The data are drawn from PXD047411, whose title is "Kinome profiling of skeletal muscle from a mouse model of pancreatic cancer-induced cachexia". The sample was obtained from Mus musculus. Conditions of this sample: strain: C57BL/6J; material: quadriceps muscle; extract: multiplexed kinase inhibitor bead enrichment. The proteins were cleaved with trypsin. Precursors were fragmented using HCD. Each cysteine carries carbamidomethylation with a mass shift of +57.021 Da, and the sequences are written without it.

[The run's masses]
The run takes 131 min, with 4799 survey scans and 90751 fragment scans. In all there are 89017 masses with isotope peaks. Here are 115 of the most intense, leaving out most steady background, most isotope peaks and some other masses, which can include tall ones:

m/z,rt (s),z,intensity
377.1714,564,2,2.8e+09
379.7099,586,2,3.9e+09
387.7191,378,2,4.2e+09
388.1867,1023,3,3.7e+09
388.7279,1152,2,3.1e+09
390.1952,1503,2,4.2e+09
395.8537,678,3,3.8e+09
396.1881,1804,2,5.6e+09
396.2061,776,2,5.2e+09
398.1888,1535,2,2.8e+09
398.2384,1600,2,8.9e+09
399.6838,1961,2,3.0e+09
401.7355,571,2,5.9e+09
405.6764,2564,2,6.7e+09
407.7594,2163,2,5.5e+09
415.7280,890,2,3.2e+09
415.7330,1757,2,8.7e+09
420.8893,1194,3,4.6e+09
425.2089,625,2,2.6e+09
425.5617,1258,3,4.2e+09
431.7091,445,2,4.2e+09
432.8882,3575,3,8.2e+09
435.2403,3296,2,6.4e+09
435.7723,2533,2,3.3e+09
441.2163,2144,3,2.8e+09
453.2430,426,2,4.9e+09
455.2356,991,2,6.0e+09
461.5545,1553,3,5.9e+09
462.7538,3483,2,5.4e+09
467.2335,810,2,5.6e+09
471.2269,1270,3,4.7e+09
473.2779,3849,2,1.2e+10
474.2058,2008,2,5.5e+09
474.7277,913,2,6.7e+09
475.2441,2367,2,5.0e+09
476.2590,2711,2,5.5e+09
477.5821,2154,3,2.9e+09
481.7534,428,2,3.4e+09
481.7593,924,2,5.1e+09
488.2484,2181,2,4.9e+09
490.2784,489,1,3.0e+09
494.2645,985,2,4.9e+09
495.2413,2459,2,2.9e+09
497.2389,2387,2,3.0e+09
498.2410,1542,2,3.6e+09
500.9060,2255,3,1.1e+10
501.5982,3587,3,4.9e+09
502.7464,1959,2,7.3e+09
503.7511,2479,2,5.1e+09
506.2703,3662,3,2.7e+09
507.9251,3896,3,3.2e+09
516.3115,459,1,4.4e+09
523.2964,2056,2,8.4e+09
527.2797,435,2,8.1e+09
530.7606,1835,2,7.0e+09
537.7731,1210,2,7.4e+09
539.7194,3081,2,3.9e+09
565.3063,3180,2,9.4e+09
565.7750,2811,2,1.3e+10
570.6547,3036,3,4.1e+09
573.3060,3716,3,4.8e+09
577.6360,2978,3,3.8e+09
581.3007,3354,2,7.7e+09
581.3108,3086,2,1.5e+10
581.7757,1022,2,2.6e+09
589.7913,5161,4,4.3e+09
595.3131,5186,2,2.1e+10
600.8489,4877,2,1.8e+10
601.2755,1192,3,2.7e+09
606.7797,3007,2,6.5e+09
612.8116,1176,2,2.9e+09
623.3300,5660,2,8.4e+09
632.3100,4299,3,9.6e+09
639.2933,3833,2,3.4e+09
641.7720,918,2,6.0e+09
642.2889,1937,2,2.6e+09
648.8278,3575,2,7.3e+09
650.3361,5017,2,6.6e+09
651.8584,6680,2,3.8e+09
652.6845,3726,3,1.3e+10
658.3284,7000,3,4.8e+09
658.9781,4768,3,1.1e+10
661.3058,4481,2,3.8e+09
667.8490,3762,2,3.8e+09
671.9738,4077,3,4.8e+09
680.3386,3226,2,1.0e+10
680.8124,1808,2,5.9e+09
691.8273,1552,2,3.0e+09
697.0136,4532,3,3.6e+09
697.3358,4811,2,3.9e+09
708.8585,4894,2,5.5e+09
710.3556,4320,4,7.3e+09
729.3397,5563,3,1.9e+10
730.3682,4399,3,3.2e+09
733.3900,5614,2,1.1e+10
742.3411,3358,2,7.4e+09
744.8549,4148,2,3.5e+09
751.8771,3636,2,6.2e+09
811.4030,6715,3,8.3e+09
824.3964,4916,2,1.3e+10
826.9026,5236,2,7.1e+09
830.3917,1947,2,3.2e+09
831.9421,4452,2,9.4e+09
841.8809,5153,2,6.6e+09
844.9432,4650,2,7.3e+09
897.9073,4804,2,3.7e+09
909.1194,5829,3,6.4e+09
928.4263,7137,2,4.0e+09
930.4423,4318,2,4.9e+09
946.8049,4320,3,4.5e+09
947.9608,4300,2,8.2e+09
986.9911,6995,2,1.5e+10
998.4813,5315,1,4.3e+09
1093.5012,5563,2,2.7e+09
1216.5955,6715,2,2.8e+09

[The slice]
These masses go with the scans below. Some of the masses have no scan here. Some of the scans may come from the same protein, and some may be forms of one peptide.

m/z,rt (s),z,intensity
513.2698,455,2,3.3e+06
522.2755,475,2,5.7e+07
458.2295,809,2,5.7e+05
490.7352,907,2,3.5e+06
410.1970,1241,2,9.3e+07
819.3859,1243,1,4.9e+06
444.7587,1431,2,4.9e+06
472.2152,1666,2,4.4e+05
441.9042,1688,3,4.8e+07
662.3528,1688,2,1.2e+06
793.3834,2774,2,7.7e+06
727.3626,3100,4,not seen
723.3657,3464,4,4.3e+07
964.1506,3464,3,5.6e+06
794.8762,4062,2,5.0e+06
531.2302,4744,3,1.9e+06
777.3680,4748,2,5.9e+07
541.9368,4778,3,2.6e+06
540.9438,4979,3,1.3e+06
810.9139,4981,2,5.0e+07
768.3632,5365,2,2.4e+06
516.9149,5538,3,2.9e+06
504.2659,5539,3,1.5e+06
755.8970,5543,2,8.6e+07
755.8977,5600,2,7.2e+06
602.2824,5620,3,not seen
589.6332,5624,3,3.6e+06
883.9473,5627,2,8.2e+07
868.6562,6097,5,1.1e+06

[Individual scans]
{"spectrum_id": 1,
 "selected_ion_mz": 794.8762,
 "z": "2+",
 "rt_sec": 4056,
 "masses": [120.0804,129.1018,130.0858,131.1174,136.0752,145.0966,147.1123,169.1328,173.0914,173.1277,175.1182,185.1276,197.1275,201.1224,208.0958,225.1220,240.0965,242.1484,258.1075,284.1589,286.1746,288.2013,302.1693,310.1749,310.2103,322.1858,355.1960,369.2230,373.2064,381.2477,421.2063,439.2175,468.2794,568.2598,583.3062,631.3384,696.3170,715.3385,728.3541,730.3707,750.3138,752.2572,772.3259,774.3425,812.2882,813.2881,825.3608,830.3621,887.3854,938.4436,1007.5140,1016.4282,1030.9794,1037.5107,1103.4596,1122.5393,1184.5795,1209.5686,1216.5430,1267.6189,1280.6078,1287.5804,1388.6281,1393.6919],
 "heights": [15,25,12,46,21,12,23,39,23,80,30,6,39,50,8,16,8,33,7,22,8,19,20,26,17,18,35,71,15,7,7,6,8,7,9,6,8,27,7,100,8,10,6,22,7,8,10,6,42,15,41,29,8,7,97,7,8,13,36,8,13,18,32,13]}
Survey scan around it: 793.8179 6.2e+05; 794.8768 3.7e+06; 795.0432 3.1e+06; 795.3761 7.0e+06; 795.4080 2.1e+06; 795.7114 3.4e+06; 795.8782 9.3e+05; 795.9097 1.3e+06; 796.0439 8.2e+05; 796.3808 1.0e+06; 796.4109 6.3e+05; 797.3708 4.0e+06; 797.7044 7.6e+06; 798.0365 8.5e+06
Proposed sequence: TVTALSEGDTYEFR (prob. 0.99)
Fragment matches: 120.0804 [imm. F] | 136.0752 [imm. Y] | 145.0966 [TA-CO internal] | 173.0914 [TA internal] | 173.1277 [a2] | 175.1182 [y1] | 185.1276 [AL internal] | 201.1224 [b2] | 284.1589 [b3-H2O] | 286.1746 [TAL internal] | 302.1693 [b3] | 322.1858 [y2] | 355.1960 [b4-H2O] | 373.2064 [b4] | 468.2794 [b5-H2O] | 715.3385 [y5] | 830.3621 [y6] | 887.3854 [y7] | 1016.4282 [y8] | 1103.4596 [y9] | 1216.5430 [y10] | 1287.5804 [y11] | 1388.6281 [y12]

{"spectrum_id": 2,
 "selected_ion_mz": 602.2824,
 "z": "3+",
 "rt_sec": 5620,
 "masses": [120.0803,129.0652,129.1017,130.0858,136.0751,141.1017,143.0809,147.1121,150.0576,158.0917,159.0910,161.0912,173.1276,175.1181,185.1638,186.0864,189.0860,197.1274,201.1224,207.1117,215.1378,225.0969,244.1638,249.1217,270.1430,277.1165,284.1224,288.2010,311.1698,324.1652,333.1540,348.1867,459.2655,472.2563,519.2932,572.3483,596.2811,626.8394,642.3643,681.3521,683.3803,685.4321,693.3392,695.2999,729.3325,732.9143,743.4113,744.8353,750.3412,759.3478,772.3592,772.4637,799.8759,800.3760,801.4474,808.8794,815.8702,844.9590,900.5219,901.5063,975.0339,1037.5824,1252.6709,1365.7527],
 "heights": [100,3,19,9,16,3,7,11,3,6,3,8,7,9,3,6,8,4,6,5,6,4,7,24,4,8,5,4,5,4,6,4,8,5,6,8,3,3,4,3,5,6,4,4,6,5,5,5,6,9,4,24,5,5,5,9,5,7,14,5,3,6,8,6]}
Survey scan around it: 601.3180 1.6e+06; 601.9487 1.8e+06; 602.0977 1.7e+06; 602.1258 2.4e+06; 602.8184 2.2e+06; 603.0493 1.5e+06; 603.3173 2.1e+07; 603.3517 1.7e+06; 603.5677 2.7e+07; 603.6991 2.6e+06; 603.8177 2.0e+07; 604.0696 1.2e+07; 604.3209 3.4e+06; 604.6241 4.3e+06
Proposed sequence: STVSLIWSAPVYDGGSK and a calcium ion in place of two protons (+37.947 Da), position not fixed by the fragments (prob. 0.35)
Fragment matches: 129.1017 [y1-H2O] | 130.0858 [y1-NH3] | 136.0751 [imm. Y] | 147.1121 [y1] | 159.0910 [imm. W] | 161.0912 [a2] | 189.0860 [b2] | 270.1430 [b3-H2O] | 348.1867 [y4] | 596.2811 [precursor-H2O^3+] | 750.3412 [y14-H2O^2+] | 759.3478 [y14^2+] | 799.8759 [y15-H2O^2+] | 800.3760 [y15-NH3^2+] | 808.8794 [y15^2+]

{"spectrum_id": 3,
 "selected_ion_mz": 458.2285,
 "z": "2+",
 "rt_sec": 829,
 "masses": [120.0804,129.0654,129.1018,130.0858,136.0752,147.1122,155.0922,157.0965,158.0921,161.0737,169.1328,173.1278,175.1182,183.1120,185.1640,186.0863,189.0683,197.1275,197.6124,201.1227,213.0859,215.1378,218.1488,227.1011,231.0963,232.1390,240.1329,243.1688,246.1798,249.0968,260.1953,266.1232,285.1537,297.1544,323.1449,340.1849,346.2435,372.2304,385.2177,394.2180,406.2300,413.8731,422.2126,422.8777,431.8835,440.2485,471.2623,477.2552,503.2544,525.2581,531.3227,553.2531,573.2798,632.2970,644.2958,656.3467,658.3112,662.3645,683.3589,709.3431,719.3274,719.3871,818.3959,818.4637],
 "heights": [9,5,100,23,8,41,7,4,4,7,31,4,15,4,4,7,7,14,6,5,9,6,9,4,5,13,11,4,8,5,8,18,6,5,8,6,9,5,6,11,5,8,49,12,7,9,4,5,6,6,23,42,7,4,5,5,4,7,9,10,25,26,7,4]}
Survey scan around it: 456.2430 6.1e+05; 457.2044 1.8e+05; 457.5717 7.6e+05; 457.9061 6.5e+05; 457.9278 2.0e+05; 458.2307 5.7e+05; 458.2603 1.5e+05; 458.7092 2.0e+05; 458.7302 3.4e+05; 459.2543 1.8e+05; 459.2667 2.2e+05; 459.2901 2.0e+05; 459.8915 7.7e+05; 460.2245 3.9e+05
Proposed sequence: PVSEVGDGR (prob. 0.90)
Fragment matches: 158.0921 [y1-NH3] | 169.1328 [a2] | 175.1182 [y1] | 197.1275 [b2] | 232.1390 [y2] | 503.2544 [y5] | 632.2970 [y6] | 719.3274 [y7] | 818.3959 [y8]

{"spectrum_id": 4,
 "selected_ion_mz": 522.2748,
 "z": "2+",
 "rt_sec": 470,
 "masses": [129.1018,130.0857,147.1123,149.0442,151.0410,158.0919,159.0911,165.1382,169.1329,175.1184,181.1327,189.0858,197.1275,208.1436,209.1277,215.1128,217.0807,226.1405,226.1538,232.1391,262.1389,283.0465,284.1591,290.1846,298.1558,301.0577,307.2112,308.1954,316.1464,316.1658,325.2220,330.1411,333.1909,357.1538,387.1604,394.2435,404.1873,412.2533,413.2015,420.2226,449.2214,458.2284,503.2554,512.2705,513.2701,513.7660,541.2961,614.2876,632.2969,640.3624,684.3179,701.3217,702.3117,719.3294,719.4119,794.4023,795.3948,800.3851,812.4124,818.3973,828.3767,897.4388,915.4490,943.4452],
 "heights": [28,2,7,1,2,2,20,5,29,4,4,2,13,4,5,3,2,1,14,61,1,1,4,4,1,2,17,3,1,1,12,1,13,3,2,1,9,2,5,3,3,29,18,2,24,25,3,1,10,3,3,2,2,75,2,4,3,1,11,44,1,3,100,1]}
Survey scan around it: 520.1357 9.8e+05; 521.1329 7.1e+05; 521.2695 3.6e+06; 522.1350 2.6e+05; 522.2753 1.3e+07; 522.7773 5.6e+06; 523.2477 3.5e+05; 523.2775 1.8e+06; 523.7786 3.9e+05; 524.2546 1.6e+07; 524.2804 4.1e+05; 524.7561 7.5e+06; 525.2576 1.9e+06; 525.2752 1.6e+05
Compared with scan 3, the neutral mass is about 128.09 Da heavier. Recurring here: scan 3's y1, y2, y5, y6, y7 and y8. Moved by the same mass: that scan's b2 to 325.2220 (b3 here).
Proposed sequence: KPVSEVGDGR (prob. 0.99)
Fragment matches: 158.0919 [y1-NH3] | 169.1329 [PV-CO internal] | 175.1184 [y1] | 189.0858 [SE-CO internal] | 197.1275 [PV internal] | 208.1436 [b2-H2O] | 209.1277 [b2-NH3] | 215.1128 [y2-NH3] | 217.0807 [SE internal] | 226.1538 [b2] | 232.1391 [y2] | 284.1591 [PVS internal] | 307.2112 [b3-H2O] | 308.1954 [b3-NH3] | 316.1464 [VSE internal] | 325.2220 [b3] | 330.1411 [y3-NH3] | 387.1604 [y4-NH3] | 394.2435 [b4-H2O] | 404.1873 [y4] | 412.2533 [b4] | 413.2015 [PVSE internal] | 449.2214 [y9-H2O^2+] | 458.2284 [y9^2+] | 503.2554 [y5] | 512.2705 [PVSEV internal] | 513.2701 [precursor-H2O^2+] | 513.7660 [precursor-NH3^2+] | 541.2961 [b5] | 614.2876 [y6-H2O] | 632.2969 [y6] | 640.3624 [b6] | 701.3217 [y7-H2O] | 719.3294 [y7] | 794.4023 [b8-H2O] | 800.3851 [y8-H2O] | 812.4124 [b8] | 818.3973 [y8] | 897.4388 [y9-H2O] | 915.4490 [y9]

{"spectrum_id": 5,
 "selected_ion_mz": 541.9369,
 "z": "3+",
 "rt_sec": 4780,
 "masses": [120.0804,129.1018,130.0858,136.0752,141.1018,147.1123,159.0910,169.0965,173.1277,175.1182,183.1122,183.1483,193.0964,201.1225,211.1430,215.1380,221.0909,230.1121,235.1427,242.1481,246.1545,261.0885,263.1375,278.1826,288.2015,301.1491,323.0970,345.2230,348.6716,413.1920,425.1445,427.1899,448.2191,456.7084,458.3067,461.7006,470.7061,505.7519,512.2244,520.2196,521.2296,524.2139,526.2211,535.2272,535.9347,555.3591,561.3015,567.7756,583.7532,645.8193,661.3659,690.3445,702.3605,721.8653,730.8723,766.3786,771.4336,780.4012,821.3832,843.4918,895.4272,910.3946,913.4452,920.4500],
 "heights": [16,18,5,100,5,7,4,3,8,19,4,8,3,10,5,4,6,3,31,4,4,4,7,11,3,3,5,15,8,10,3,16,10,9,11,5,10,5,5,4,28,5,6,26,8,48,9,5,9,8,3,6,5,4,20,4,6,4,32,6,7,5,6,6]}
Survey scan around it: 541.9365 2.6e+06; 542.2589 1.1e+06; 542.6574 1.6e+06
Proposed sequence: YGLGVPVESEPIVAR plus a calcium ion in place of two protons (+37.947 Da), site not determined (prob. 0.90)
Fragment matches: 136.0752 [imm. Y] | 175.1182 [y1] | 193.0964 [a2] | 221.0909 [b2] | 246.1545 [y2] | 278.1826 [y5^2+] | 345.2230 [y3] | 458.3067 [y4] | 535.9347 [precursor-H2O^3+] | 555.3591 [y5] | 567.7756 [y10^2+] | 645.8193 [y12^2+] | 702.3605 [y13^2+] | 721.8653 [y14-H2O^2+] | 730.8723 [y14^2+] | 771.4336 [y7]

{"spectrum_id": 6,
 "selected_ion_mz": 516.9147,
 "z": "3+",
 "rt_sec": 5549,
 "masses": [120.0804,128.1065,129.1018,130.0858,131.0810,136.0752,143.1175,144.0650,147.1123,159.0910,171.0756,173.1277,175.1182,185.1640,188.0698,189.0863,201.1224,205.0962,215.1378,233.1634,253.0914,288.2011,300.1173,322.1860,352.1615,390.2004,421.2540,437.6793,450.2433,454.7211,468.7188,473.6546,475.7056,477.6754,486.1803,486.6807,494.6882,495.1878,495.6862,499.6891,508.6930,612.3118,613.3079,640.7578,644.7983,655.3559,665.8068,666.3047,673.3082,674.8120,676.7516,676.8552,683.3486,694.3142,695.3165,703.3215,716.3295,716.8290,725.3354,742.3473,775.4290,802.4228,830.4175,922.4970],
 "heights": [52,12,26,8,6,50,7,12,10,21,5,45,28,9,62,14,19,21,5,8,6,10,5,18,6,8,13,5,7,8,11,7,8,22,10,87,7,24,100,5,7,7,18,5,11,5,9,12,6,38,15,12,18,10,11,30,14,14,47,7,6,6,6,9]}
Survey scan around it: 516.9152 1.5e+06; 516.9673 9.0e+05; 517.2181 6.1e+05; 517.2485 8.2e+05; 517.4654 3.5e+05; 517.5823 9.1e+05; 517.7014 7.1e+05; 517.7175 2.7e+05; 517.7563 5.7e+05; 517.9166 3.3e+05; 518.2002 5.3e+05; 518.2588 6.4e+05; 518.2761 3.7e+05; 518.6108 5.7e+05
Proposed sequence: VTGLVEGLEYQFR + a calcium ion in place of two protons (+37.947 Da) (site open) (prob. 0.90)
Fragment matches: 120.0804 [imm. F] | 136.0752 [imm. Y] | 173.1277 [a2] | 175.1182 [y1] | 201.1224 [b2] | 322.1860 [y2] | 450.2433 [y3] | 613.3079 [y4] | 665.8068 [y11-H2O^2+] | 666.3047 [y11-NH3^2+] | 674.8120 [y11^2+] | 716.3295 [y12-H2O^2+] | 716.8290 [y12-H2O^2+ M+1] | 725.3354 [y12^2+] | 742.3473 [y5]

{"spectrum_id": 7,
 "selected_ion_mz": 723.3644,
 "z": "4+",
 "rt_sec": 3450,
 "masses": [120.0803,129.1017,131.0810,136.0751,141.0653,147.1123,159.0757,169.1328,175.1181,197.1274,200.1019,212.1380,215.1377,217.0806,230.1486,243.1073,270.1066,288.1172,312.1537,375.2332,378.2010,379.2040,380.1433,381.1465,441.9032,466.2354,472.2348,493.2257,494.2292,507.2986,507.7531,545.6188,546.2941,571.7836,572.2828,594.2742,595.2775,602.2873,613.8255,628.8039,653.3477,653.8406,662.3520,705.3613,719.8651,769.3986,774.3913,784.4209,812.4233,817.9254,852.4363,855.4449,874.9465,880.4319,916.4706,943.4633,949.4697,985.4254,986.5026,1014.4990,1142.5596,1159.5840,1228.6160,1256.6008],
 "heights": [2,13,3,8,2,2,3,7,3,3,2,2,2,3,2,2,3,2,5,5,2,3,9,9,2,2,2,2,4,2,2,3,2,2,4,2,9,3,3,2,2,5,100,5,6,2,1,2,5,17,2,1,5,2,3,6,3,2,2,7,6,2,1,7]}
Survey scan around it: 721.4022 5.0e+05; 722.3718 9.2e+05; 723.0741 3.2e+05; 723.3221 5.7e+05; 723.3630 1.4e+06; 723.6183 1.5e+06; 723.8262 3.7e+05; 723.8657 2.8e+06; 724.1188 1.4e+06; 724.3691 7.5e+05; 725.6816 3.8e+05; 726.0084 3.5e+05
Proposed sequence: ASEASRPIMAQNPVDPPGRPEVTDVTR (prob. 0.99)
Fragment matches: 131.0810 [a2] | 141.0653 [b2-H2O] | 159.0757 [b2] | 169.1328 [PV-CO internal] | 175.1181 [y1] | 197.1274 [PV internal] | 200.1019 [AQ internal] | 217.0806 [SE internal] | 243.1073 [QN internal] | 270.1066 [b3-H2O] | 288.1172 [b3] | 312.1537 [PVD internal] | 375.2332 [y3] | 441.9032 [y12^3+] | 472.2348 [b9^2+] | 507.7531 [b10^2+] | 545.6188 [y15^3+] | 571.7836 [b11^2+] | 602.2873 [b6] | 613.8255 [y11^2+] | 628.8039 [b12^2+] | 653.3477 [y12-H2O^2+] | 653.8406 [y12-NH3^2+] | 662.3520 [y12^2+] | 719.8651 [y13^2+] | 769.3986 [y14^2+] | 812.4233 [b8] | 817.9254 [y15^2+] | 874.9465 [y16^2+] | 916.4706 [y8] | 943.4633 [b9] | 986.5026 [a10] | 1014.4990 [b10] | 1142.5596 [b11] | 1256.6008 [b12]

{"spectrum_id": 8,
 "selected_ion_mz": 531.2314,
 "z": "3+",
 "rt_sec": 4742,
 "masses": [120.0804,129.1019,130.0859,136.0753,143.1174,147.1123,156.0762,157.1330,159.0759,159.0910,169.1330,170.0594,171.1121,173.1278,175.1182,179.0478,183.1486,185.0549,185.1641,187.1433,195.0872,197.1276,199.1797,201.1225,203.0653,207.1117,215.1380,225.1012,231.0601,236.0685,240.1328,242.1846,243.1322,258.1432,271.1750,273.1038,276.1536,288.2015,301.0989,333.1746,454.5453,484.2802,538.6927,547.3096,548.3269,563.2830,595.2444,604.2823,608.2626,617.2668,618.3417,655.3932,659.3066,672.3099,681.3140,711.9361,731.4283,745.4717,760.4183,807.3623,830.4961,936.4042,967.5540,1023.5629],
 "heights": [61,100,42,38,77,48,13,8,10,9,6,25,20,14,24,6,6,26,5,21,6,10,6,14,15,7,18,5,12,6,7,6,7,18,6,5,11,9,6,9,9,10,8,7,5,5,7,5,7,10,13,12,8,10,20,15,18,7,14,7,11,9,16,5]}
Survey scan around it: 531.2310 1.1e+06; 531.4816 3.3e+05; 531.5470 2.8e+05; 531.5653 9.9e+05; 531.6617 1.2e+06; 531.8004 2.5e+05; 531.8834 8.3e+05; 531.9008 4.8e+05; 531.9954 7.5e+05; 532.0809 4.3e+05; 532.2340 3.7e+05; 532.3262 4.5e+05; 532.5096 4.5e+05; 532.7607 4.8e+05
Proposed sequence: DDGGTEITNYIVEK with a potassium ion in place of a proton (+37.956 Da); the site is not settled (prob. 0.30)
Fragment matches: 129.1019 [y1-H2O] | 130.0859 [y1-NH3] | 136.0753 [imm. Y] | 147.1123 [y1] | 203.0653 [a2] | 231.0601 [b2] | 258.1432 [y2-H2O] | 276.1536 [y2] | 672.3099 [y12-H2O^2+] | 681.3140 [y12^2+]

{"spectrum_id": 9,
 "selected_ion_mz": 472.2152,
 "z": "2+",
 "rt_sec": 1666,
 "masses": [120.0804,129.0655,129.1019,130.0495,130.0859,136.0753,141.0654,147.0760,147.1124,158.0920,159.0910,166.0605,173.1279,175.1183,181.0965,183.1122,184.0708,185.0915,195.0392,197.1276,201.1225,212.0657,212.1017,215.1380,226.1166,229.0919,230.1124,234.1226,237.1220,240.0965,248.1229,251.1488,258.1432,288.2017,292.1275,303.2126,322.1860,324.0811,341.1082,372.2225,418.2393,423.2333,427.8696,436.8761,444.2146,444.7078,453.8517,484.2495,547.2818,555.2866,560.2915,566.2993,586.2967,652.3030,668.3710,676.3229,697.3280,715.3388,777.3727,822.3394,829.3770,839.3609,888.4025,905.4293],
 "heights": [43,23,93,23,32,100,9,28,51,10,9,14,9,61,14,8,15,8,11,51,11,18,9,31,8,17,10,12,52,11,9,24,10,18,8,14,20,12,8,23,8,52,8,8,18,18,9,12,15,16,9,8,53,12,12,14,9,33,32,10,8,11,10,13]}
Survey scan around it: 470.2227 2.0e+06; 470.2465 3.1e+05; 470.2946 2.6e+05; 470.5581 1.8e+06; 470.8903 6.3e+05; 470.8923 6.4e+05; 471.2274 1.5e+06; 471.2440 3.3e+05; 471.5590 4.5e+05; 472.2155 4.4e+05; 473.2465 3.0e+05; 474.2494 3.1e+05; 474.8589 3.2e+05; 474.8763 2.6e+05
Proposed sequence: NNEYTFR (prob. 0.99)
Fragment matches: 120.0804 [imm. F] | 136.0753 [imm. Y] | 158.0920 [y1-NH3] | 175.1183 [y1] | 212.0657 [b2-NH3] | 229.0919 [b2] | 322.1860 [y2] | 341.1082 [b3-NH3] | 423.2333 [y3] | 586.2967 [y4] | 697.3280 [y5-H2O] | 715.3388 [y5] | 829.3770 [y6]

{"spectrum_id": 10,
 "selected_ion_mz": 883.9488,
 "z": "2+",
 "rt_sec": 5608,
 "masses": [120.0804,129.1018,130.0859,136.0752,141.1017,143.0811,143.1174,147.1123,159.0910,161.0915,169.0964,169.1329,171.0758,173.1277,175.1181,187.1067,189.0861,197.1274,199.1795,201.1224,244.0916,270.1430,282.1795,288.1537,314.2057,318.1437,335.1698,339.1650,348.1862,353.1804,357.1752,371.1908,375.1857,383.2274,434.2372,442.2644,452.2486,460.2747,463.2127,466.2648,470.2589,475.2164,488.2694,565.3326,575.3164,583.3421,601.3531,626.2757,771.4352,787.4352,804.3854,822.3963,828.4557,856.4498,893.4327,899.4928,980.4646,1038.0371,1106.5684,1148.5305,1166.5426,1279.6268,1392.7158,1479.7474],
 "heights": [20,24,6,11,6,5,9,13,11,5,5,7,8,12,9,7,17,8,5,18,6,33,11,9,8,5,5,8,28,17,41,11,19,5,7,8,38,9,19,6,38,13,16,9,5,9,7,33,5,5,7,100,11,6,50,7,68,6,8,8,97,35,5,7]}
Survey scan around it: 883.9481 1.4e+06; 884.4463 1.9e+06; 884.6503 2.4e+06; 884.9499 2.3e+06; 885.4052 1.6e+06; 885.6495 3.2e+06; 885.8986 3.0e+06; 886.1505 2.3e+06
Proposed sequence: STVSLIWSAPVYDGGSK (prob. 0.99)
Fragment matches: 129.1018 [y1-H2O] | 130.0859 [y1-NH3] | 136.0752 [imm. Y] | 141.1017 [AP-CO internal] | 147.1123 [y1] | 159.0910 [imm. W] | 161.0915 [a2] | 169.0964 [AP internal] | 169.1329 [PV-CO internal] | 171.0758 [b2-H2O] | 173.1277 [TV-CO internal] | 187.1067 [VS internal] | 189.0861 [b2] | 197.1274 [PV internal] | 201.1224 [TV internal] | 270.1430 [b3-H2O] | 288.1537 [b3] | 314.2057 [SLI internal] | 348.1862 [y4] | 357.1752 [b4-H2O] | 375.1857 [b4] | 460.2747 [a5] | 463.2127 [y5] | 470.2589 [b5-H2O] | 475.2164 [PVYD internal] | 488.2694 [b5] | 583.3421 [b6-H2O] | 601.3531 [b6] | 626.2757 [y6] | 787.4352 [b7] | 804.3854 [y8-H2O] | 822.3963 [y8] | 856.4498 [b8-H2O] | 893.4327 [y9] | 980.4646 [y10] | 1148.5305 [y11-H2O] | 1166.5426 [y11] | 1279.6268 [y12] | 1392.7158 [y13] | 1479.7474 [y14]

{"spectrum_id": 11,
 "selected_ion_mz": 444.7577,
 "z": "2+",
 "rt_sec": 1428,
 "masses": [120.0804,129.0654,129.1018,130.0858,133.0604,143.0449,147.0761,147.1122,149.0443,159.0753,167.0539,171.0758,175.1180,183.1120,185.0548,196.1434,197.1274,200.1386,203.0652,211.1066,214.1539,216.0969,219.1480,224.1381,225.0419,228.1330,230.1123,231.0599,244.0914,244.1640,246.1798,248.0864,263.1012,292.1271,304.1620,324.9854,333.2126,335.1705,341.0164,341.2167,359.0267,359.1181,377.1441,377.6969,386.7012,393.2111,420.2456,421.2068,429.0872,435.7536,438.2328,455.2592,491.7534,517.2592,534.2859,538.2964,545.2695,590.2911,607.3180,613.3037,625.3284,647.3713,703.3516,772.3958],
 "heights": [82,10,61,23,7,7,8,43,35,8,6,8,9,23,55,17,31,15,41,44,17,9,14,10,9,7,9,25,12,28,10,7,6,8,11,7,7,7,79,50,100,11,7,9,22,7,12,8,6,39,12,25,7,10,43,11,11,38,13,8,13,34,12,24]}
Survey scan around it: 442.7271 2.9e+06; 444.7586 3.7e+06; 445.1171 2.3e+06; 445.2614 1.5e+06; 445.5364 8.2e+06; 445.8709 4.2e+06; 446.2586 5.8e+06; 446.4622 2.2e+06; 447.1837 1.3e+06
Proposed sequence: QLINSSVK (prob. 0.99)
Fragment matches: 129.1018 [y1-H2O] | 130.0858 [y1-NH3] | 147.1122 [y1] | 214.1539 [a2] | 224.1381 [b2-H2O] | 246.1798 [y2] | 333.2126 [y3] | 341.2167 [LIN internal] | 420.2456 [y4] | 435.7536 [precursor-H2O^2+] | 517.2592 [y5-NH3] | 534.2859 [y5] | 538.2964 [b5-H2O] | 625.3284 [b6-H2O] | 647.3713 [y6]

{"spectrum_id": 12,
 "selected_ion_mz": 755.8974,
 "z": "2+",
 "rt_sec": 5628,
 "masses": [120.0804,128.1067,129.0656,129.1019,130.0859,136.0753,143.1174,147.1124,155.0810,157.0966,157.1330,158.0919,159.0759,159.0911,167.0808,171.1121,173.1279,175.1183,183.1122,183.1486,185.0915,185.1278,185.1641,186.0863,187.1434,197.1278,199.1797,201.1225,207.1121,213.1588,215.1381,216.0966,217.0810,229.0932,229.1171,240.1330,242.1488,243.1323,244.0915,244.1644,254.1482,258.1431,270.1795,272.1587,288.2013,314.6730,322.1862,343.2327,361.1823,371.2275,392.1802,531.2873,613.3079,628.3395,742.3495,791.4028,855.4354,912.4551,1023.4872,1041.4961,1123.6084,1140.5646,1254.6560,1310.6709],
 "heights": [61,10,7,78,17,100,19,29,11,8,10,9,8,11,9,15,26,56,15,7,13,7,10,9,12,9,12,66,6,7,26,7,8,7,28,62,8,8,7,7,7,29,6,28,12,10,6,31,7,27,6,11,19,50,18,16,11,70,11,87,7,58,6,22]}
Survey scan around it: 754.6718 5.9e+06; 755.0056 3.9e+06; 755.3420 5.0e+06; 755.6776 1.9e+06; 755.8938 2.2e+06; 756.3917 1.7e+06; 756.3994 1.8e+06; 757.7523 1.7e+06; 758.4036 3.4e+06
Relative to scan 6, the neutral mass is about 37.94 Da lighter. Recurring here: that scan's b2, y1, y2, y4 and y5.
Proposed sequence: VTGLVEGLEYQFR (prob. 0.99)
Fragment matches: 120.0804 [imm. F] | 136.0753 [imm. Y] | 143.1174 [GL-CO internal] | 158.0919 [y1-NH3] | 159.0759 [TG internal] | 171.1121 [GL internal] | 173.1279 [a2] | 175.1183 [y1] | 183.1122 [b2-H2O] | 185.1641 [LV-CO internal] | 201.1225 [b2] | 213.1588 [LV internal] | 215.1381 [LE-CO internal] | 229.1171 [VE internal] | 240.1330 [b3-H2O] | 243.1323 [LE internal] | 254.1482 [TGL-H2O internal] | 258.1431 [b3] | 270.1795 [GLV internal] | 272.1587 [TGL internal] | 322.1862 [y2] | 343.2327 [a4] | 371.2275 [b4] | 613.3079 [y4] | 742.3495 [y5] | 855.4354 [y6] | 912.4551 [y7] | 1023.4872 [y8-H2O] | 1041.4961 [y8] | 1140.5646 [y9] | 1310.6709 [y11]

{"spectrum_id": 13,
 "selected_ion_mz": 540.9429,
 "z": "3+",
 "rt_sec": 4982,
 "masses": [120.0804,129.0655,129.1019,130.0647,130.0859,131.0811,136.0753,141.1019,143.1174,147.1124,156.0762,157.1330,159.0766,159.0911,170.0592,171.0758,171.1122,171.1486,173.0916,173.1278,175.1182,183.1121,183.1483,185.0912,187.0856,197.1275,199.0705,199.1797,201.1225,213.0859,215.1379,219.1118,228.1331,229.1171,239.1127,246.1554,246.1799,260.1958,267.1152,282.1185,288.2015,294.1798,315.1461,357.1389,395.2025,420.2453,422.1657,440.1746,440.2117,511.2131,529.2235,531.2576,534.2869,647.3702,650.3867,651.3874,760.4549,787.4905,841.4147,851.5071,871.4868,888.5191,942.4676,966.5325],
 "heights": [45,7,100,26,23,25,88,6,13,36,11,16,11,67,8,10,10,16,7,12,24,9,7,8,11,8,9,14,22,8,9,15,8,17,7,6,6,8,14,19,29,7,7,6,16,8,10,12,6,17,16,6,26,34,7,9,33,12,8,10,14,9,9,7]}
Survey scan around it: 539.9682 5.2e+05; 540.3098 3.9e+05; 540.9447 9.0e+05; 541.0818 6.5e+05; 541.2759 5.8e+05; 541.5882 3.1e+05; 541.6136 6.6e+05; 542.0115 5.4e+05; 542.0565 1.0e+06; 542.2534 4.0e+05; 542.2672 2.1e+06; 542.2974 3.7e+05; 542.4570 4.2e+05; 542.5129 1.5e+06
Compared with scan 11, this peptide measures about 732.31 Da heavier. Shared peaks include scan 11's y1, y2, y4, y5 and y6.
Proposed sequence: ESGTTAWQLINSSVK (prob. 0.99)
Fragment matches: 129.1019 [y1-H2O] | 130.0859 [y1-NH3] | 147.1124 [y1] | 159.0911 [imm. W] | 199.0705 [b2-H2O] | 246.1799 [y2] | 357.1389 [b4-H2O] | 420.2453 [y4] | 529.2235 [b6-H2O] | 534.2869 [y5] | 647.3702 [y6] | 760.4549 [y7] | 871.4868 [y8-NH3] | 888.5191 [y8]

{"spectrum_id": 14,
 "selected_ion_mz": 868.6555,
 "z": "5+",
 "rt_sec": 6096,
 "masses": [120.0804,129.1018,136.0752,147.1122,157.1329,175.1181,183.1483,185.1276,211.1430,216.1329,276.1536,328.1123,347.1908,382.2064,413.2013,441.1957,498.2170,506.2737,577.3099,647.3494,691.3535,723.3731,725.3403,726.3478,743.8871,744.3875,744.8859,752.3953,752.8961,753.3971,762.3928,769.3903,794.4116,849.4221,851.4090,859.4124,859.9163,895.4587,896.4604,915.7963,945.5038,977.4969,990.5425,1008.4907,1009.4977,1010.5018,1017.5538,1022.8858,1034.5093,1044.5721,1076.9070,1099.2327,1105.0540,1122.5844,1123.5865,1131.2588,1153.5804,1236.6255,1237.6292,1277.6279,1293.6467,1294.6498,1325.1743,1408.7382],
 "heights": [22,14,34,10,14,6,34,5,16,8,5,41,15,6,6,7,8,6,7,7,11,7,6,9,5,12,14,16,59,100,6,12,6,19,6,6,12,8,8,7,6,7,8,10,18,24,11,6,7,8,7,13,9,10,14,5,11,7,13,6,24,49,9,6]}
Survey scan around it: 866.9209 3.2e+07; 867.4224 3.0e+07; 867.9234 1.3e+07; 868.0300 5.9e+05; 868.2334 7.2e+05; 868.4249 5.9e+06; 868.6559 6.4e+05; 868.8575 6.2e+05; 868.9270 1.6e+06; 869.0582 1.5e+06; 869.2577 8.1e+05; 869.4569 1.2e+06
Proposed sequence: FGVSKPLESVPIVAEHPFVPPSAPTRPEVYYVSANAMSIR (prob. 0.90)
Fragment matches: 120.0804 [imm. F] | 136.0752 [imm. Y] | 175.1181 [y1] | 413.2013 [ESVP internal] | 506.2737 [y4] | 577.3099 [y5] | 647.3494 [PIVAEH internal] | 691.3535 [y6] | 762.3928 [y7] | 769.3903 [y21^3+] | 849.4221 [y8] | 945.5038 [b9] | 977.4969 [y17^2+] | 1017.5538 [b19^2+] | 1044.5721 [b10] | 1076.9070 [b30^3+] | 1099.2327 [y30^3+] | 1105.0540 [y20^2+] | 1131.2588 [b31^3+] | 1153.5804 [y21^2+] | 1325.1743 [y24^2+]

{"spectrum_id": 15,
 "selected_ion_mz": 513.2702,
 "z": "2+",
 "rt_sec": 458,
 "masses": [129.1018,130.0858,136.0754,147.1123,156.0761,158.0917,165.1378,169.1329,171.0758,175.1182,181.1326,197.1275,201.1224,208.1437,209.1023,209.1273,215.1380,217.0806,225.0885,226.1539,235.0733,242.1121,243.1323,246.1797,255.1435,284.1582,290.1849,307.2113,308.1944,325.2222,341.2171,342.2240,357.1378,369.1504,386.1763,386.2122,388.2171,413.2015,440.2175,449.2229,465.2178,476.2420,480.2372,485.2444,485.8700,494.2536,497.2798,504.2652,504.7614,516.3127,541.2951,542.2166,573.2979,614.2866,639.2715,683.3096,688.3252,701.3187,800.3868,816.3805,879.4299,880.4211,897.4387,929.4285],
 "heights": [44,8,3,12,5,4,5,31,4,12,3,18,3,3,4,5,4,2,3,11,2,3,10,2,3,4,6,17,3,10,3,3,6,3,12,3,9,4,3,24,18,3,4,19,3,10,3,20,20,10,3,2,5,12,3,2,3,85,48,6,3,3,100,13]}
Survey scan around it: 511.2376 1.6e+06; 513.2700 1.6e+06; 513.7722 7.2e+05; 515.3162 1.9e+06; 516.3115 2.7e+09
Relative to scan 4, this peptide measures about 18.01 Da lighter. The peaks in common include scan 4's b2, b3, b5 and y1. Shifted by that mass: that scan's y4 to 386.1763, y5 to 485.2444, y6 to 614.2866, y7 to 701.3187, y8 to 800.3868.
Proposed sequence: KPVSEVGD(-h2o)GR (prob. 0.85)
Fragment matches: 158.0917 [y1-NH3] | 169.1329 [PV-CO internal] | 175.1182 [y1] | 197.1275 [PV internal] | 208.1437 [b2-H2O] | 209.1273 [b2-NH3] | 217.0806 [SE internal] | 226.1539 [b2] | 284.1582 [PVS internal] | 307.2113 [b3-H2O] | 308.1944 [b3-NH3] | 325.2222 [b3] | 369.1504 [y4-NH3] | 386.1763 [y4] | 413.2015 [PVSE internal] | 440.2175 [y9-H2O^2+] | 449.2229 [y9^2+] | 485.2444 [y5] | 504.2652 [precursor-H2O^2+] | 504.7614 [precursor-NH3^2+] | 541.2951 [b5] | 614.2866 [y6] | 683.3096 [y7-H2O] | 701.3187 [y7] | 800.3868 [y8] | 879.4299 [y9-H2O] | 897.4387 [y9]

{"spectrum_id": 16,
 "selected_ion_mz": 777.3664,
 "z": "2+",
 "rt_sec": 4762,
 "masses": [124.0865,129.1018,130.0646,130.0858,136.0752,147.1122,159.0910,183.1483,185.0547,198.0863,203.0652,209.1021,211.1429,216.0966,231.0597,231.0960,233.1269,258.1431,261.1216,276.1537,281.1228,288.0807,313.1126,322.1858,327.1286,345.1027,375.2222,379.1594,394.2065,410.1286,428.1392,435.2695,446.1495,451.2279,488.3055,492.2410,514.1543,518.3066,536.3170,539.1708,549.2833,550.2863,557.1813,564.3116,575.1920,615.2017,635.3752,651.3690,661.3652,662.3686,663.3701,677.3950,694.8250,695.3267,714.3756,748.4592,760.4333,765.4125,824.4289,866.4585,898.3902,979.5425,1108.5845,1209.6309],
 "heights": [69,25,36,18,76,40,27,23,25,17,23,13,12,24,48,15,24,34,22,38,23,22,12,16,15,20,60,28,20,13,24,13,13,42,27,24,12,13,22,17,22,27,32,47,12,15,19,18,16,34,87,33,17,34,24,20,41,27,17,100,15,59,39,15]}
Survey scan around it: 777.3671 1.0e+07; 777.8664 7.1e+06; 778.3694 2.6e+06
Proposed sequence: DDGGTEITNYIVEK (prob. 0.99)
Fragment matches: 129.1018 [y1-H2O] | 130.0858 [y1-NH3] | 136.0752 [imm. Y] | 147.1122 [y1] | 198.0863 [TN-H2O internal] | 203.0652 [a2] | 216.0966 [TN internal] | 231.0597 [b2] | 231.0960 [TE internal] | 258.1431 [y2-H2O] | 276.1537 [y2] | 288.0807 [b3] | 345.1027 [b4] | 375.2222 [y3] | 379.1594 [TNY internal] | 428.1392 [b5-H2O] | 446.1495 [b5] | 488.3055 [y4] | 492.2410 [ITNY internal] | 557.1813 [b6-H2O] | 575.1920 [b6] | 651.3690 [y5] | 765.4125 [y6] | 866.4585 [y7] | 979.5425 [y8] | 1108.5845 [y9] | 1209.6309 [y10]

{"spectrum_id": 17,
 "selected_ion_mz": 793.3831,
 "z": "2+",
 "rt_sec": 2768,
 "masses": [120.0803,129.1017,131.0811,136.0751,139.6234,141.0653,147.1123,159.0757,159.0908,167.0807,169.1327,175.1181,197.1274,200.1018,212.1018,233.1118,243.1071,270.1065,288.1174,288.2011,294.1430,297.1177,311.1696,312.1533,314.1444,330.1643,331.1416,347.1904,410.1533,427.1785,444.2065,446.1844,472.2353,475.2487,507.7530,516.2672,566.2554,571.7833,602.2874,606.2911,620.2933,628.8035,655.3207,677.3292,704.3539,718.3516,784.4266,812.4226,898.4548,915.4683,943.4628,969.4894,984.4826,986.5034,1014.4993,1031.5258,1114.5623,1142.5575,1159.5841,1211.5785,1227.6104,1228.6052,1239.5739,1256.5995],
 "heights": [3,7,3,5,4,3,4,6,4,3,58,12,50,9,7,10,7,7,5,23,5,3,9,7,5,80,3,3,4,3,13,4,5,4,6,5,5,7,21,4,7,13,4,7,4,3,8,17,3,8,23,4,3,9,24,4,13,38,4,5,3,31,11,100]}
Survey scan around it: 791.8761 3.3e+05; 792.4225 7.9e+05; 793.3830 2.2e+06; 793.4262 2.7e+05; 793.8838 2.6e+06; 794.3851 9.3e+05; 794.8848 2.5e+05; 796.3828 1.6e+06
Compared with scan 7, this peptide measures about 1304.68 Da lighter. Recurring here: scan 7's b9, b9^2+, b10, b10^2+, b11, b11^2+, b12 and b12^2+.
Proposed sequence: ASEASRPIMAQNPVD (prob. 0.99)
Fragment matches: 131.0811 [a2] | 141.0653 [b2-H2O] | 159.0757 [b2] | 169.1327 [PV-CO internal] | 197.1274 [PV internal] | 200.1018 [AQ internal] | 212.1018 [NP internal] | 233.1118 [y2] | 243.1071 [QN internal] | 270.1065 [b3-H2O] | 288.1174 [b3] | 311.1696 [NPV internal] | 312.1533 [y3-H2O] | 314.1444 [AQN internal] | 330.1643 [y3] | 331.1416 [MAQ internal] | 427.1785 [y4-NH3] | 444.2065 [y4] | 446.1844 [b5] | 472.2353 [b9^2+] | 507.7530 [b10^2+] | 571.7833 [b11^2+] | 602.2874 [b6] | 620.2933 [b12-NH3^2+] | 628.8035 [b12^2+] | 655.3207 [PIMAQN internal] | 677.3292 [b13^2+] | 718.3516 [b14-NH3^2+] | 784.4266 [a8] | 812.4226 [b8] | 915.4683 [a9] | 943.4628 [b9] | 984.4826 [y9] | 986.5034 [a10] | 1014.4993 [b10] | 1114.5623 [a11] | 1142.5575 [b11] | 1227.6104 [y11] | 1228.6052 [a12] | 1239.5739 [b12-NH3] | 1256.5995 [b12]

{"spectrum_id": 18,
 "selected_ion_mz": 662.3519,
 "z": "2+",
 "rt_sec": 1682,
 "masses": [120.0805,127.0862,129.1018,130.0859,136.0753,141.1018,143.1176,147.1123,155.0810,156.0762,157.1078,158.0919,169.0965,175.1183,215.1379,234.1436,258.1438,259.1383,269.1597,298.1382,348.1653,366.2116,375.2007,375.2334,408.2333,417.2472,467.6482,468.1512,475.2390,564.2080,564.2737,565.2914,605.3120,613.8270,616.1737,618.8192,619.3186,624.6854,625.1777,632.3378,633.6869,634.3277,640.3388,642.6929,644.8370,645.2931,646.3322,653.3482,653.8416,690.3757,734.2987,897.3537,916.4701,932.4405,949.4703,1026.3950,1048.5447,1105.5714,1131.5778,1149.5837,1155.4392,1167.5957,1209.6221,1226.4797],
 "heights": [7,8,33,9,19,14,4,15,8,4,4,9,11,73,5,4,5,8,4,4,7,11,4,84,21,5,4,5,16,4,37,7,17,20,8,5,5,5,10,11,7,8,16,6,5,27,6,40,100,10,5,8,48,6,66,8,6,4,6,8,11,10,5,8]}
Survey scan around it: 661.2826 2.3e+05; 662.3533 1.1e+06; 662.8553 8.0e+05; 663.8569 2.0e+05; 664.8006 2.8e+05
Compared with scan 7, this peptide measures about 1566.74 Da lighter. Recurring here: that scan's y1, y3, y8 and y11^2+.
Proposed sequence: PPGRPEVTDVTR (prob. 0.99)
Fragment matches: 127.0862 [PG-CO internal] | 155.0810 [PG internal] | 157.1078 [y1-H2O] | 158.0919 [y1-NH3] | 175.1183 [y1] | 259.1383 [y2-NH3] | 375.2334 [y3] | 408.2333 [b4] | 475.2390 [b9^2+] | 605.3120 [y11-NH3^2+] | 613.8270 [y11^2+] | 634.3277 [b6] | 653.3482 [precursor-H2O^2+] | 653.8416 [precursor-NH3^2+] | 690.3757 [y6] | 916.4701 [y8] | 932.4405 [b9-NH3] | 949.4703 [b9] | 1048.5447 [b10] | 1131.5778 [b11-H2O] | 1149.5837 [b11] | 1209.6221 [y11-NH3]

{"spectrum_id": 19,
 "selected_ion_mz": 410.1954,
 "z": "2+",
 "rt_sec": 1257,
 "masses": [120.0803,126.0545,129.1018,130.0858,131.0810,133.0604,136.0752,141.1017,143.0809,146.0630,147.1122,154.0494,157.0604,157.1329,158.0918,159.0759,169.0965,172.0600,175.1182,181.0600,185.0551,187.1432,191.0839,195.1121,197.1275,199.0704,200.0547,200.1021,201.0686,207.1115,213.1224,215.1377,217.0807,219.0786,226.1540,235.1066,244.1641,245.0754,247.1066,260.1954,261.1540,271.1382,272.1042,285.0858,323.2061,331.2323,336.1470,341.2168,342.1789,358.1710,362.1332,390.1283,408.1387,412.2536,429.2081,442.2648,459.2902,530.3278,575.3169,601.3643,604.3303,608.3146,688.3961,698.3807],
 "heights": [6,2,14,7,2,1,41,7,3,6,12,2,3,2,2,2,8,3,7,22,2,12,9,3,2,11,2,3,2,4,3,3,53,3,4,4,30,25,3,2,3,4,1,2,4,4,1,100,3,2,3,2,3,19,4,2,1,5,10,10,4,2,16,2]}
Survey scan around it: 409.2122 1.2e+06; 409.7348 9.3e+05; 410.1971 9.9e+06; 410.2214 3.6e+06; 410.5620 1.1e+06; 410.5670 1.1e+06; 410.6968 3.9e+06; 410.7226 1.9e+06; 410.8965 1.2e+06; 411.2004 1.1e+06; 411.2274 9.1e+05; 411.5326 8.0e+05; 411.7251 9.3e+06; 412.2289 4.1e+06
Proposed sequence: DEYAPPK (prob. 0.99)
Fragment matches: 129.1018 [y1-H2O] | 130.0858 [y1-NH3] | 136.0752 [imm. Y] | 141.1017 [AP-CO internal] | 147.1122 [y1] | 169.0965 [AP internal] | 195.1121 [PP internal] | 207.1115 [YA-CO internal] | 217.0807 [a2] | 226.1540 [y2-H2O] | 235.1066 [YA internal] | 244.1641 [y2] | 245.0754 [b2] | 323.2061 [y3-H2O] | 341.2168 [y3] | 390.1283 [b3-H2O] | 408.1387 [b3] | 412.2536 [y4] | 429.2081 [YAPP internal] | 575.3169 [y5]
Probably co-isolated: MSAAQALK (2+), giving 219.0786 [b2] | 260.1954 [y2] | 331.2323 [y3] | 459.2902 [y4] | 530.3278 [y5] | 601.3643 [y6] | 688.3961 [y7]

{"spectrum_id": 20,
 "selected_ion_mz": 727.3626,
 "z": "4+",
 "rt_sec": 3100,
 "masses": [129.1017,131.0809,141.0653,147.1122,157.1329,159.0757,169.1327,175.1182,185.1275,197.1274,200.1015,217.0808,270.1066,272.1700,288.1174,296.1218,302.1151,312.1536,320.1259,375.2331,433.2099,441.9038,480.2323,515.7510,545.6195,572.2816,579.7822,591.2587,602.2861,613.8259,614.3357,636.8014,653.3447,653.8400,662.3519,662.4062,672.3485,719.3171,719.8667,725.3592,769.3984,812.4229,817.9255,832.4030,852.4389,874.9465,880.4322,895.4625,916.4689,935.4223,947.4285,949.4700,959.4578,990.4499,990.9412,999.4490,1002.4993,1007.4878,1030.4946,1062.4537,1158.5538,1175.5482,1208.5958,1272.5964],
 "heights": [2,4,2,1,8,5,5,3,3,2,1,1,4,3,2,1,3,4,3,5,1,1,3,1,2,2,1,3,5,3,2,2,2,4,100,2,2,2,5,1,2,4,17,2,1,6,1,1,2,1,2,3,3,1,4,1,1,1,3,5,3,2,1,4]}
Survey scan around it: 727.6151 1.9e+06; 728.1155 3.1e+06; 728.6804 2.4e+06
Compared with scan 7, the neutral mass is about 15.99 Da heavier. The peaks in common include that scan's y11^2+, y12^2+, y12^3+, y13^2+, y14^2+, y15^2+, y15^3+ and y16^2+. Moved by the same mass, divided by the ion's charge: that scan's b9 to 959.4578, b9^2+ to 480.2323, b10 to 1030.4946, b10^2+ to 515.7510, b11 to 1158.5538.
Proposed sequence: ASEASRPIM(ox)AQNPVDPPGRPEVTDVTR (prob. 0.99)
Fragment matches: 131.0809 [a2] | 141.0653 [b2-H2O] | 159.0757 [b2] | 169.1327 [PV-CO internal] | 175.1182 [y1] | 197.1274 [PV internal] | 200.1015 [AQ internal] | 217.0808 [SE internal] | 270.1066 [b3-H2O] | 288.1174 [b3] | 312.1536 [PVD internal] | 375.2331 [y3] | 441.9038 [y12^3+] | 480.2323 [b9^2+] | 515.7510 [b10^2+] | 545.6195 [y15^3+] | 579.7822 [b11^2+] | 602.2861 [b6] | 613.8259 [y11^2+] | 636.8014 [b12^2+] | 653.3447 [y12-H2O^2+] | 653.8400 [y12-NH3^2+] | 662.3519 [y12^2+] | 719.8667 [y13^2+] | 769.3984 [y14^2+] | 812.4229 [b8] | 817.9255 [y15^2+] | 874.9465 [y16^2+] | 895.4625 [b9-CH4SO] | 916.4689 [y8] | 959.4578 [b9] | 1002.4993 [a10] | 1030.4946 [b10] | 1158.5538 [b11] | 1208.5958 [b12-CH4SO] | 1272.5964 [b12]
Probably co-isolated: ALQEAHQQTLDDLQAEEDK (3+), giving 147.1122 [y1] | 185.1275 [b2] | 591.2587 [y5] | 719.3171 [y6] | 832.4030 [y7] | 947.4285 [y8] | 1007.4878 [b9] | 1062.4537 [y9]

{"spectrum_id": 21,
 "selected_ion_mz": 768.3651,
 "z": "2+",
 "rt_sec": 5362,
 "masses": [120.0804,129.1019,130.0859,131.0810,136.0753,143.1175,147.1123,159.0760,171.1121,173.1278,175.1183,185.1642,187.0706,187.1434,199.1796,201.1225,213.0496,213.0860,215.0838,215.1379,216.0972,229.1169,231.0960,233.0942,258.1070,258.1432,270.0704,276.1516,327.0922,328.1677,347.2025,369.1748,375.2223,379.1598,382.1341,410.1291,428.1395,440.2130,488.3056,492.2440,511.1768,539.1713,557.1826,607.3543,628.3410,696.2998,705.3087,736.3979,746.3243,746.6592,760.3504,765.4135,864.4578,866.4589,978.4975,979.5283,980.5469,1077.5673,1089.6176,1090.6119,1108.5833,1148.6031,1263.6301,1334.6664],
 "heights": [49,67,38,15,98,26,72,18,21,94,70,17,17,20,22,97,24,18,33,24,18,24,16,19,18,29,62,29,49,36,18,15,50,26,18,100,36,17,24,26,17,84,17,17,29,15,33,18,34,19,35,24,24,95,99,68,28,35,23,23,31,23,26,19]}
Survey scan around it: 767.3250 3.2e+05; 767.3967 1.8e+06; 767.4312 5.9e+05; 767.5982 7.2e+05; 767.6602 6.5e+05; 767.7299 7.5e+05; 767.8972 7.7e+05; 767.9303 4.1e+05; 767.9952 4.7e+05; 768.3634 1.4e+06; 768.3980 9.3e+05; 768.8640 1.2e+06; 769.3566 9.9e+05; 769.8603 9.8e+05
Proposed sequence: D(-h2o)DGGTEITNYIVEK (prob. 0.45) / DD(-h2o)GGTEITNYIVEK (prob. 0.45)
The fragments leave the site open.
Fragment matches for the leading candidate: 129.1019 [y1-H2O] | 130.0859 [y1-NH3] | 131.0810 [GT-CO internal] | 136.0753 [imm. Y] | 147.1123 [y1] | 159.0760 [GT internal] | 187.1434 [IT-CO internal] | 201.1225 [VE-CO internal] | 213.0496 [b2] | 213.0860 [TE-H2O internal] | 215.1379 [IT internal] | 216.0972 [TN internal] | 229.1169 [VE internal] | 231.0960 [TE internal] | 258.1432 [y2-H2O] | 270.0704 [b3] | 276.1516 [y2] | 327.0922 [b4] | 375.2223 [y3] | 379.1598 [TNY internal] | 410.1291 [b5-H2O] | 428.1395 [b5] | 488.3056 [y4] | 492.2440 [ITNY internal] | 539.1713 [b6-H2O] | 557.1826 [b6] | 765.4135 [y6] | 866.4589 [y7] | 1108.5833 [y9]

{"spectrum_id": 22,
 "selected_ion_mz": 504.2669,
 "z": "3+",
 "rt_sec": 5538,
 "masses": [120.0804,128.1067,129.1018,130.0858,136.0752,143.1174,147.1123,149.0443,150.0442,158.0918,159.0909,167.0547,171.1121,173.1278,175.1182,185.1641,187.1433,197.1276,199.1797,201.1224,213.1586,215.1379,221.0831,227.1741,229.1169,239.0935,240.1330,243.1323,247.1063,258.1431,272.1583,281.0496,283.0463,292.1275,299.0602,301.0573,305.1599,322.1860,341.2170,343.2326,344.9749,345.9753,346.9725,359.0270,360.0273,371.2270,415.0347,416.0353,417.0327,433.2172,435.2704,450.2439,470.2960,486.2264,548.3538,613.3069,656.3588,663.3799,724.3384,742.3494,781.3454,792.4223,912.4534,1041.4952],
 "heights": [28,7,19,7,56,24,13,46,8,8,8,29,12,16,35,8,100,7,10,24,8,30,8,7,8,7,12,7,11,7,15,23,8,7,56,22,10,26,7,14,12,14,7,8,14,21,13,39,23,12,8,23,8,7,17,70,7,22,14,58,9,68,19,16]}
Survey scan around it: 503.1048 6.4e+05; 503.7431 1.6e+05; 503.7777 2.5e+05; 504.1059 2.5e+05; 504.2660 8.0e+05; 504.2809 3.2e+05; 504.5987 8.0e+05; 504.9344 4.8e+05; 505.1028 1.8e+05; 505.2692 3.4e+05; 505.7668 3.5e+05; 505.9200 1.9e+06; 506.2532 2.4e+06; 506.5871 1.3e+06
The same neutral mass as scan 12, at another charge, but 2 min earlier. The peaks in common include scan 12's b3, b4, y1, y2, y4, y5, y7 and y8.
Proposed sequence: VTGLVEGLEYQFR (prob. 0.99)
Fragment matches: 120.0804 [imm. F] | 136.0752 [imm. Y] | 158.0918 [y1-NH3] | 173.1278 [a2] | 175.1182 [y1] | 201.1224 [b2] | 240.1330 [b3-H2O] | 258.1431 [b3] | 272.1583 [TGL internal] | 305.1599 [y2-NH3] | 322.1860 [y2] | 343.2326 [a4] | 371.2270 [b4] | 433.2172 [y3-NH3] | 450.2439 [y3] | 470.2960 [b5] | 613.3069 [y4] | 656.3588 [b7] | 724.3384 [y5-H2O] | 742.3494 [y5] | 912.4534 [y7] | 1041.4952 [y8]

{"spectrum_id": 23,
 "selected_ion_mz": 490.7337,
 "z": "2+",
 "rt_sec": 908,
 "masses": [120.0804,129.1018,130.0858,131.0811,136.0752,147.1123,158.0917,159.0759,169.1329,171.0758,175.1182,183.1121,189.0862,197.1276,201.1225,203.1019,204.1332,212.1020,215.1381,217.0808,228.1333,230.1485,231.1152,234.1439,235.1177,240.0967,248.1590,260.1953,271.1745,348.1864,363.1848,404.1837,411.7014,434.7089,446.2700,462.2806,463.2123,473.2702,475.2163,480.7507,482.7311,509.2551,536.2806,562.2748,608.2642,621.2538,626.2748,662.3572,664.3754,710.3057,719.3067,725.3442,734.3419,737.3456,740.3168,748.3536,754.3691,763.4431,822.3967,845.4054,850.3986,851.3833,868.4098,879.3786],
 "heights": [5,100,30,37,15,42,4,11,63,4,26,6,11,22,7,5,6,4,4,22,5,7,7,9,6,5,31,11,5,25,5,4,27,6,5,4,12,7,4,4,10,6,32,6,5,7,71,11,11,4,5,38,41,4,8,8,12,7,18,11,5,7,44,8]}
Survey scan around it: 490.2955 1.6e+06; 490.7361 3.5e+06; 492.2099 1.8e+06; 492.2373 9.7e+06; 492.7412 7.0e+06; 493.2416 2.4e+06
Compared with scan 10, the neutral mass is about 786.43 Da lighter. The peaks in common include that scan's y1, y4, y5, y6 and y8.
Proposed sequence: SAPVYDGGSK (prob. 0.99)
Fragment matches: 129.1018 [y1-H2O] | 130.0858 [y1-NH3] | 131.0811 [a2] | 136.0752 [imm. Y] | 147.1123 [y1] | 159.0759 [b2] | 228.1333 [a3] | 234.1439 [y2] | 348.1864 [y4] | 411.7014 [y8^2+] | 463.2123 [y5] | 475.2163 [PVYD internal] | 608.2642 [y6-H2O] | 626.2748 [y6] | 725.3442 [y7] | 822.3967 [y8]

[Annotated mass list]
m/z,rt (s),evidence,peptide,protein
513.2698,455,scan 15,KPVSEVGD(-h2o)GR,Ttn
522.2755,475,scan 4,KPVSEVGDGR,Ttn
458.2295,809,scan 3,PVSEVGDGR,Ttn
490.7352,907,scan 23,SAPVYDGGSK,Ttn
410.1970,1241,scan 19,DEYAPPK,Ttn
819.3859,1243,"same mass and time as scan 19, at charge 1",DEYAPPK,Ttn
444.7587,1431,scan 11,QLINSSVK,Ttn
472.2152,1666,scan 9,NNEYTFR,Ttn
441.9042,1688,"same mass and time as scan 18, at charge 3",PPGRPEVTDVTR,Ttn
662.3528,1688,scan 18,PPGRPEVTDVTR,Ttn
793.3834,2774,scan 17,ASEASRPIMAQNPVD,Ttn
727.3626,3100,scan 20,ASEASRPIM(ox)AQNPVDPPGRPEVTDVTR,Ttn
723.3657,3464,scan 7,ASEASRPIMAQNPVDPPGRPEVTDVTR,Ttn
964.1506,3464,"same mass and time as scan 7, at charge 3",ASEASRPIMAQNPVDPPGRPEVTDVTR,Ttn
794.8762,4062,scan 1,TVTALSEGDTYEFR,Ttn
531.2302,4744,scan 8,DDGGTEITNYIVEK with a potassium ion in place of a proton (+37.956 Da); the site is not settled (only a guess),"Ttn, if the peptide is right"
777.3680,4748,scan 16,DDGGTEITNYIVEK,Ttn
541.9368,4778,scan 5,"YGLGVPVESEPIVAR and a calcium ion in place of two protons (+37.947 Da), position not fixed by the fragments",Ttn
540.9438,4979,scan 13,ESGTTAWQLINSSVK,Ttn
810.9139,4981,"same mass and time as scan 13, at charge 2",ESGTTAWQLINSSVK,Ttn
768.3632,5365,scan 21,D(-h2o)DGGTEITNYIVEK (site uncertain),Ttn
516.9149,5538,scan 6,"VTGLVEGLEYQFR and a calcium ion in place of two protons (+37.947 Da), position not fixed by the fragments",Ttn
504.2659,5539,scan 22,VTGLVEGLEYQFR,Ttn
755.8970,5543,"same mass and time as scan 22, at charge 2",VTGLVEGLEYQFR,Ttn
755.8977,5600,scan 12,VTGLVEGLEYQFR,Ttn
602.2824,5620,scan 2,STVSLIWSAPVYDGGSK with a calcium ion in place of two protons (+37.947 Da) (unlocalised) (only a guess),"Ttn, if the peptide is right"
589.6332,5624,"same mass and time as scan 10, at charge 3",STVSLIWSAPVYDGGSK,Ttn
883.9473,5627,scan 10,STVSLIWSAPVYDGGSK,Ttn
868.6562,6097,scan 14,FGVSKPLESVPIVAEHPFVPPSAPTRPEVYYVSANAMSIR,Ttn

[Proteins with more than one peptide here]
- Scans 1, 3, 4, 5, 6, 7, 9, 10, 11, 12, 13, 14, 15, 16, 17, 18, 19, 20, 21, 22 and 23: 16 peptides of Titin (Ttn, A2ASS6). These scans cover residues 30556-30569, 30571-30585, 30610-30649, 30691-30703, 30715-30758, 30767-30776, 30791-30804, 30828-30834, 30996-31002 and 31009-31023 of its 35213 residues. Scans 2 and 8 may belong here too.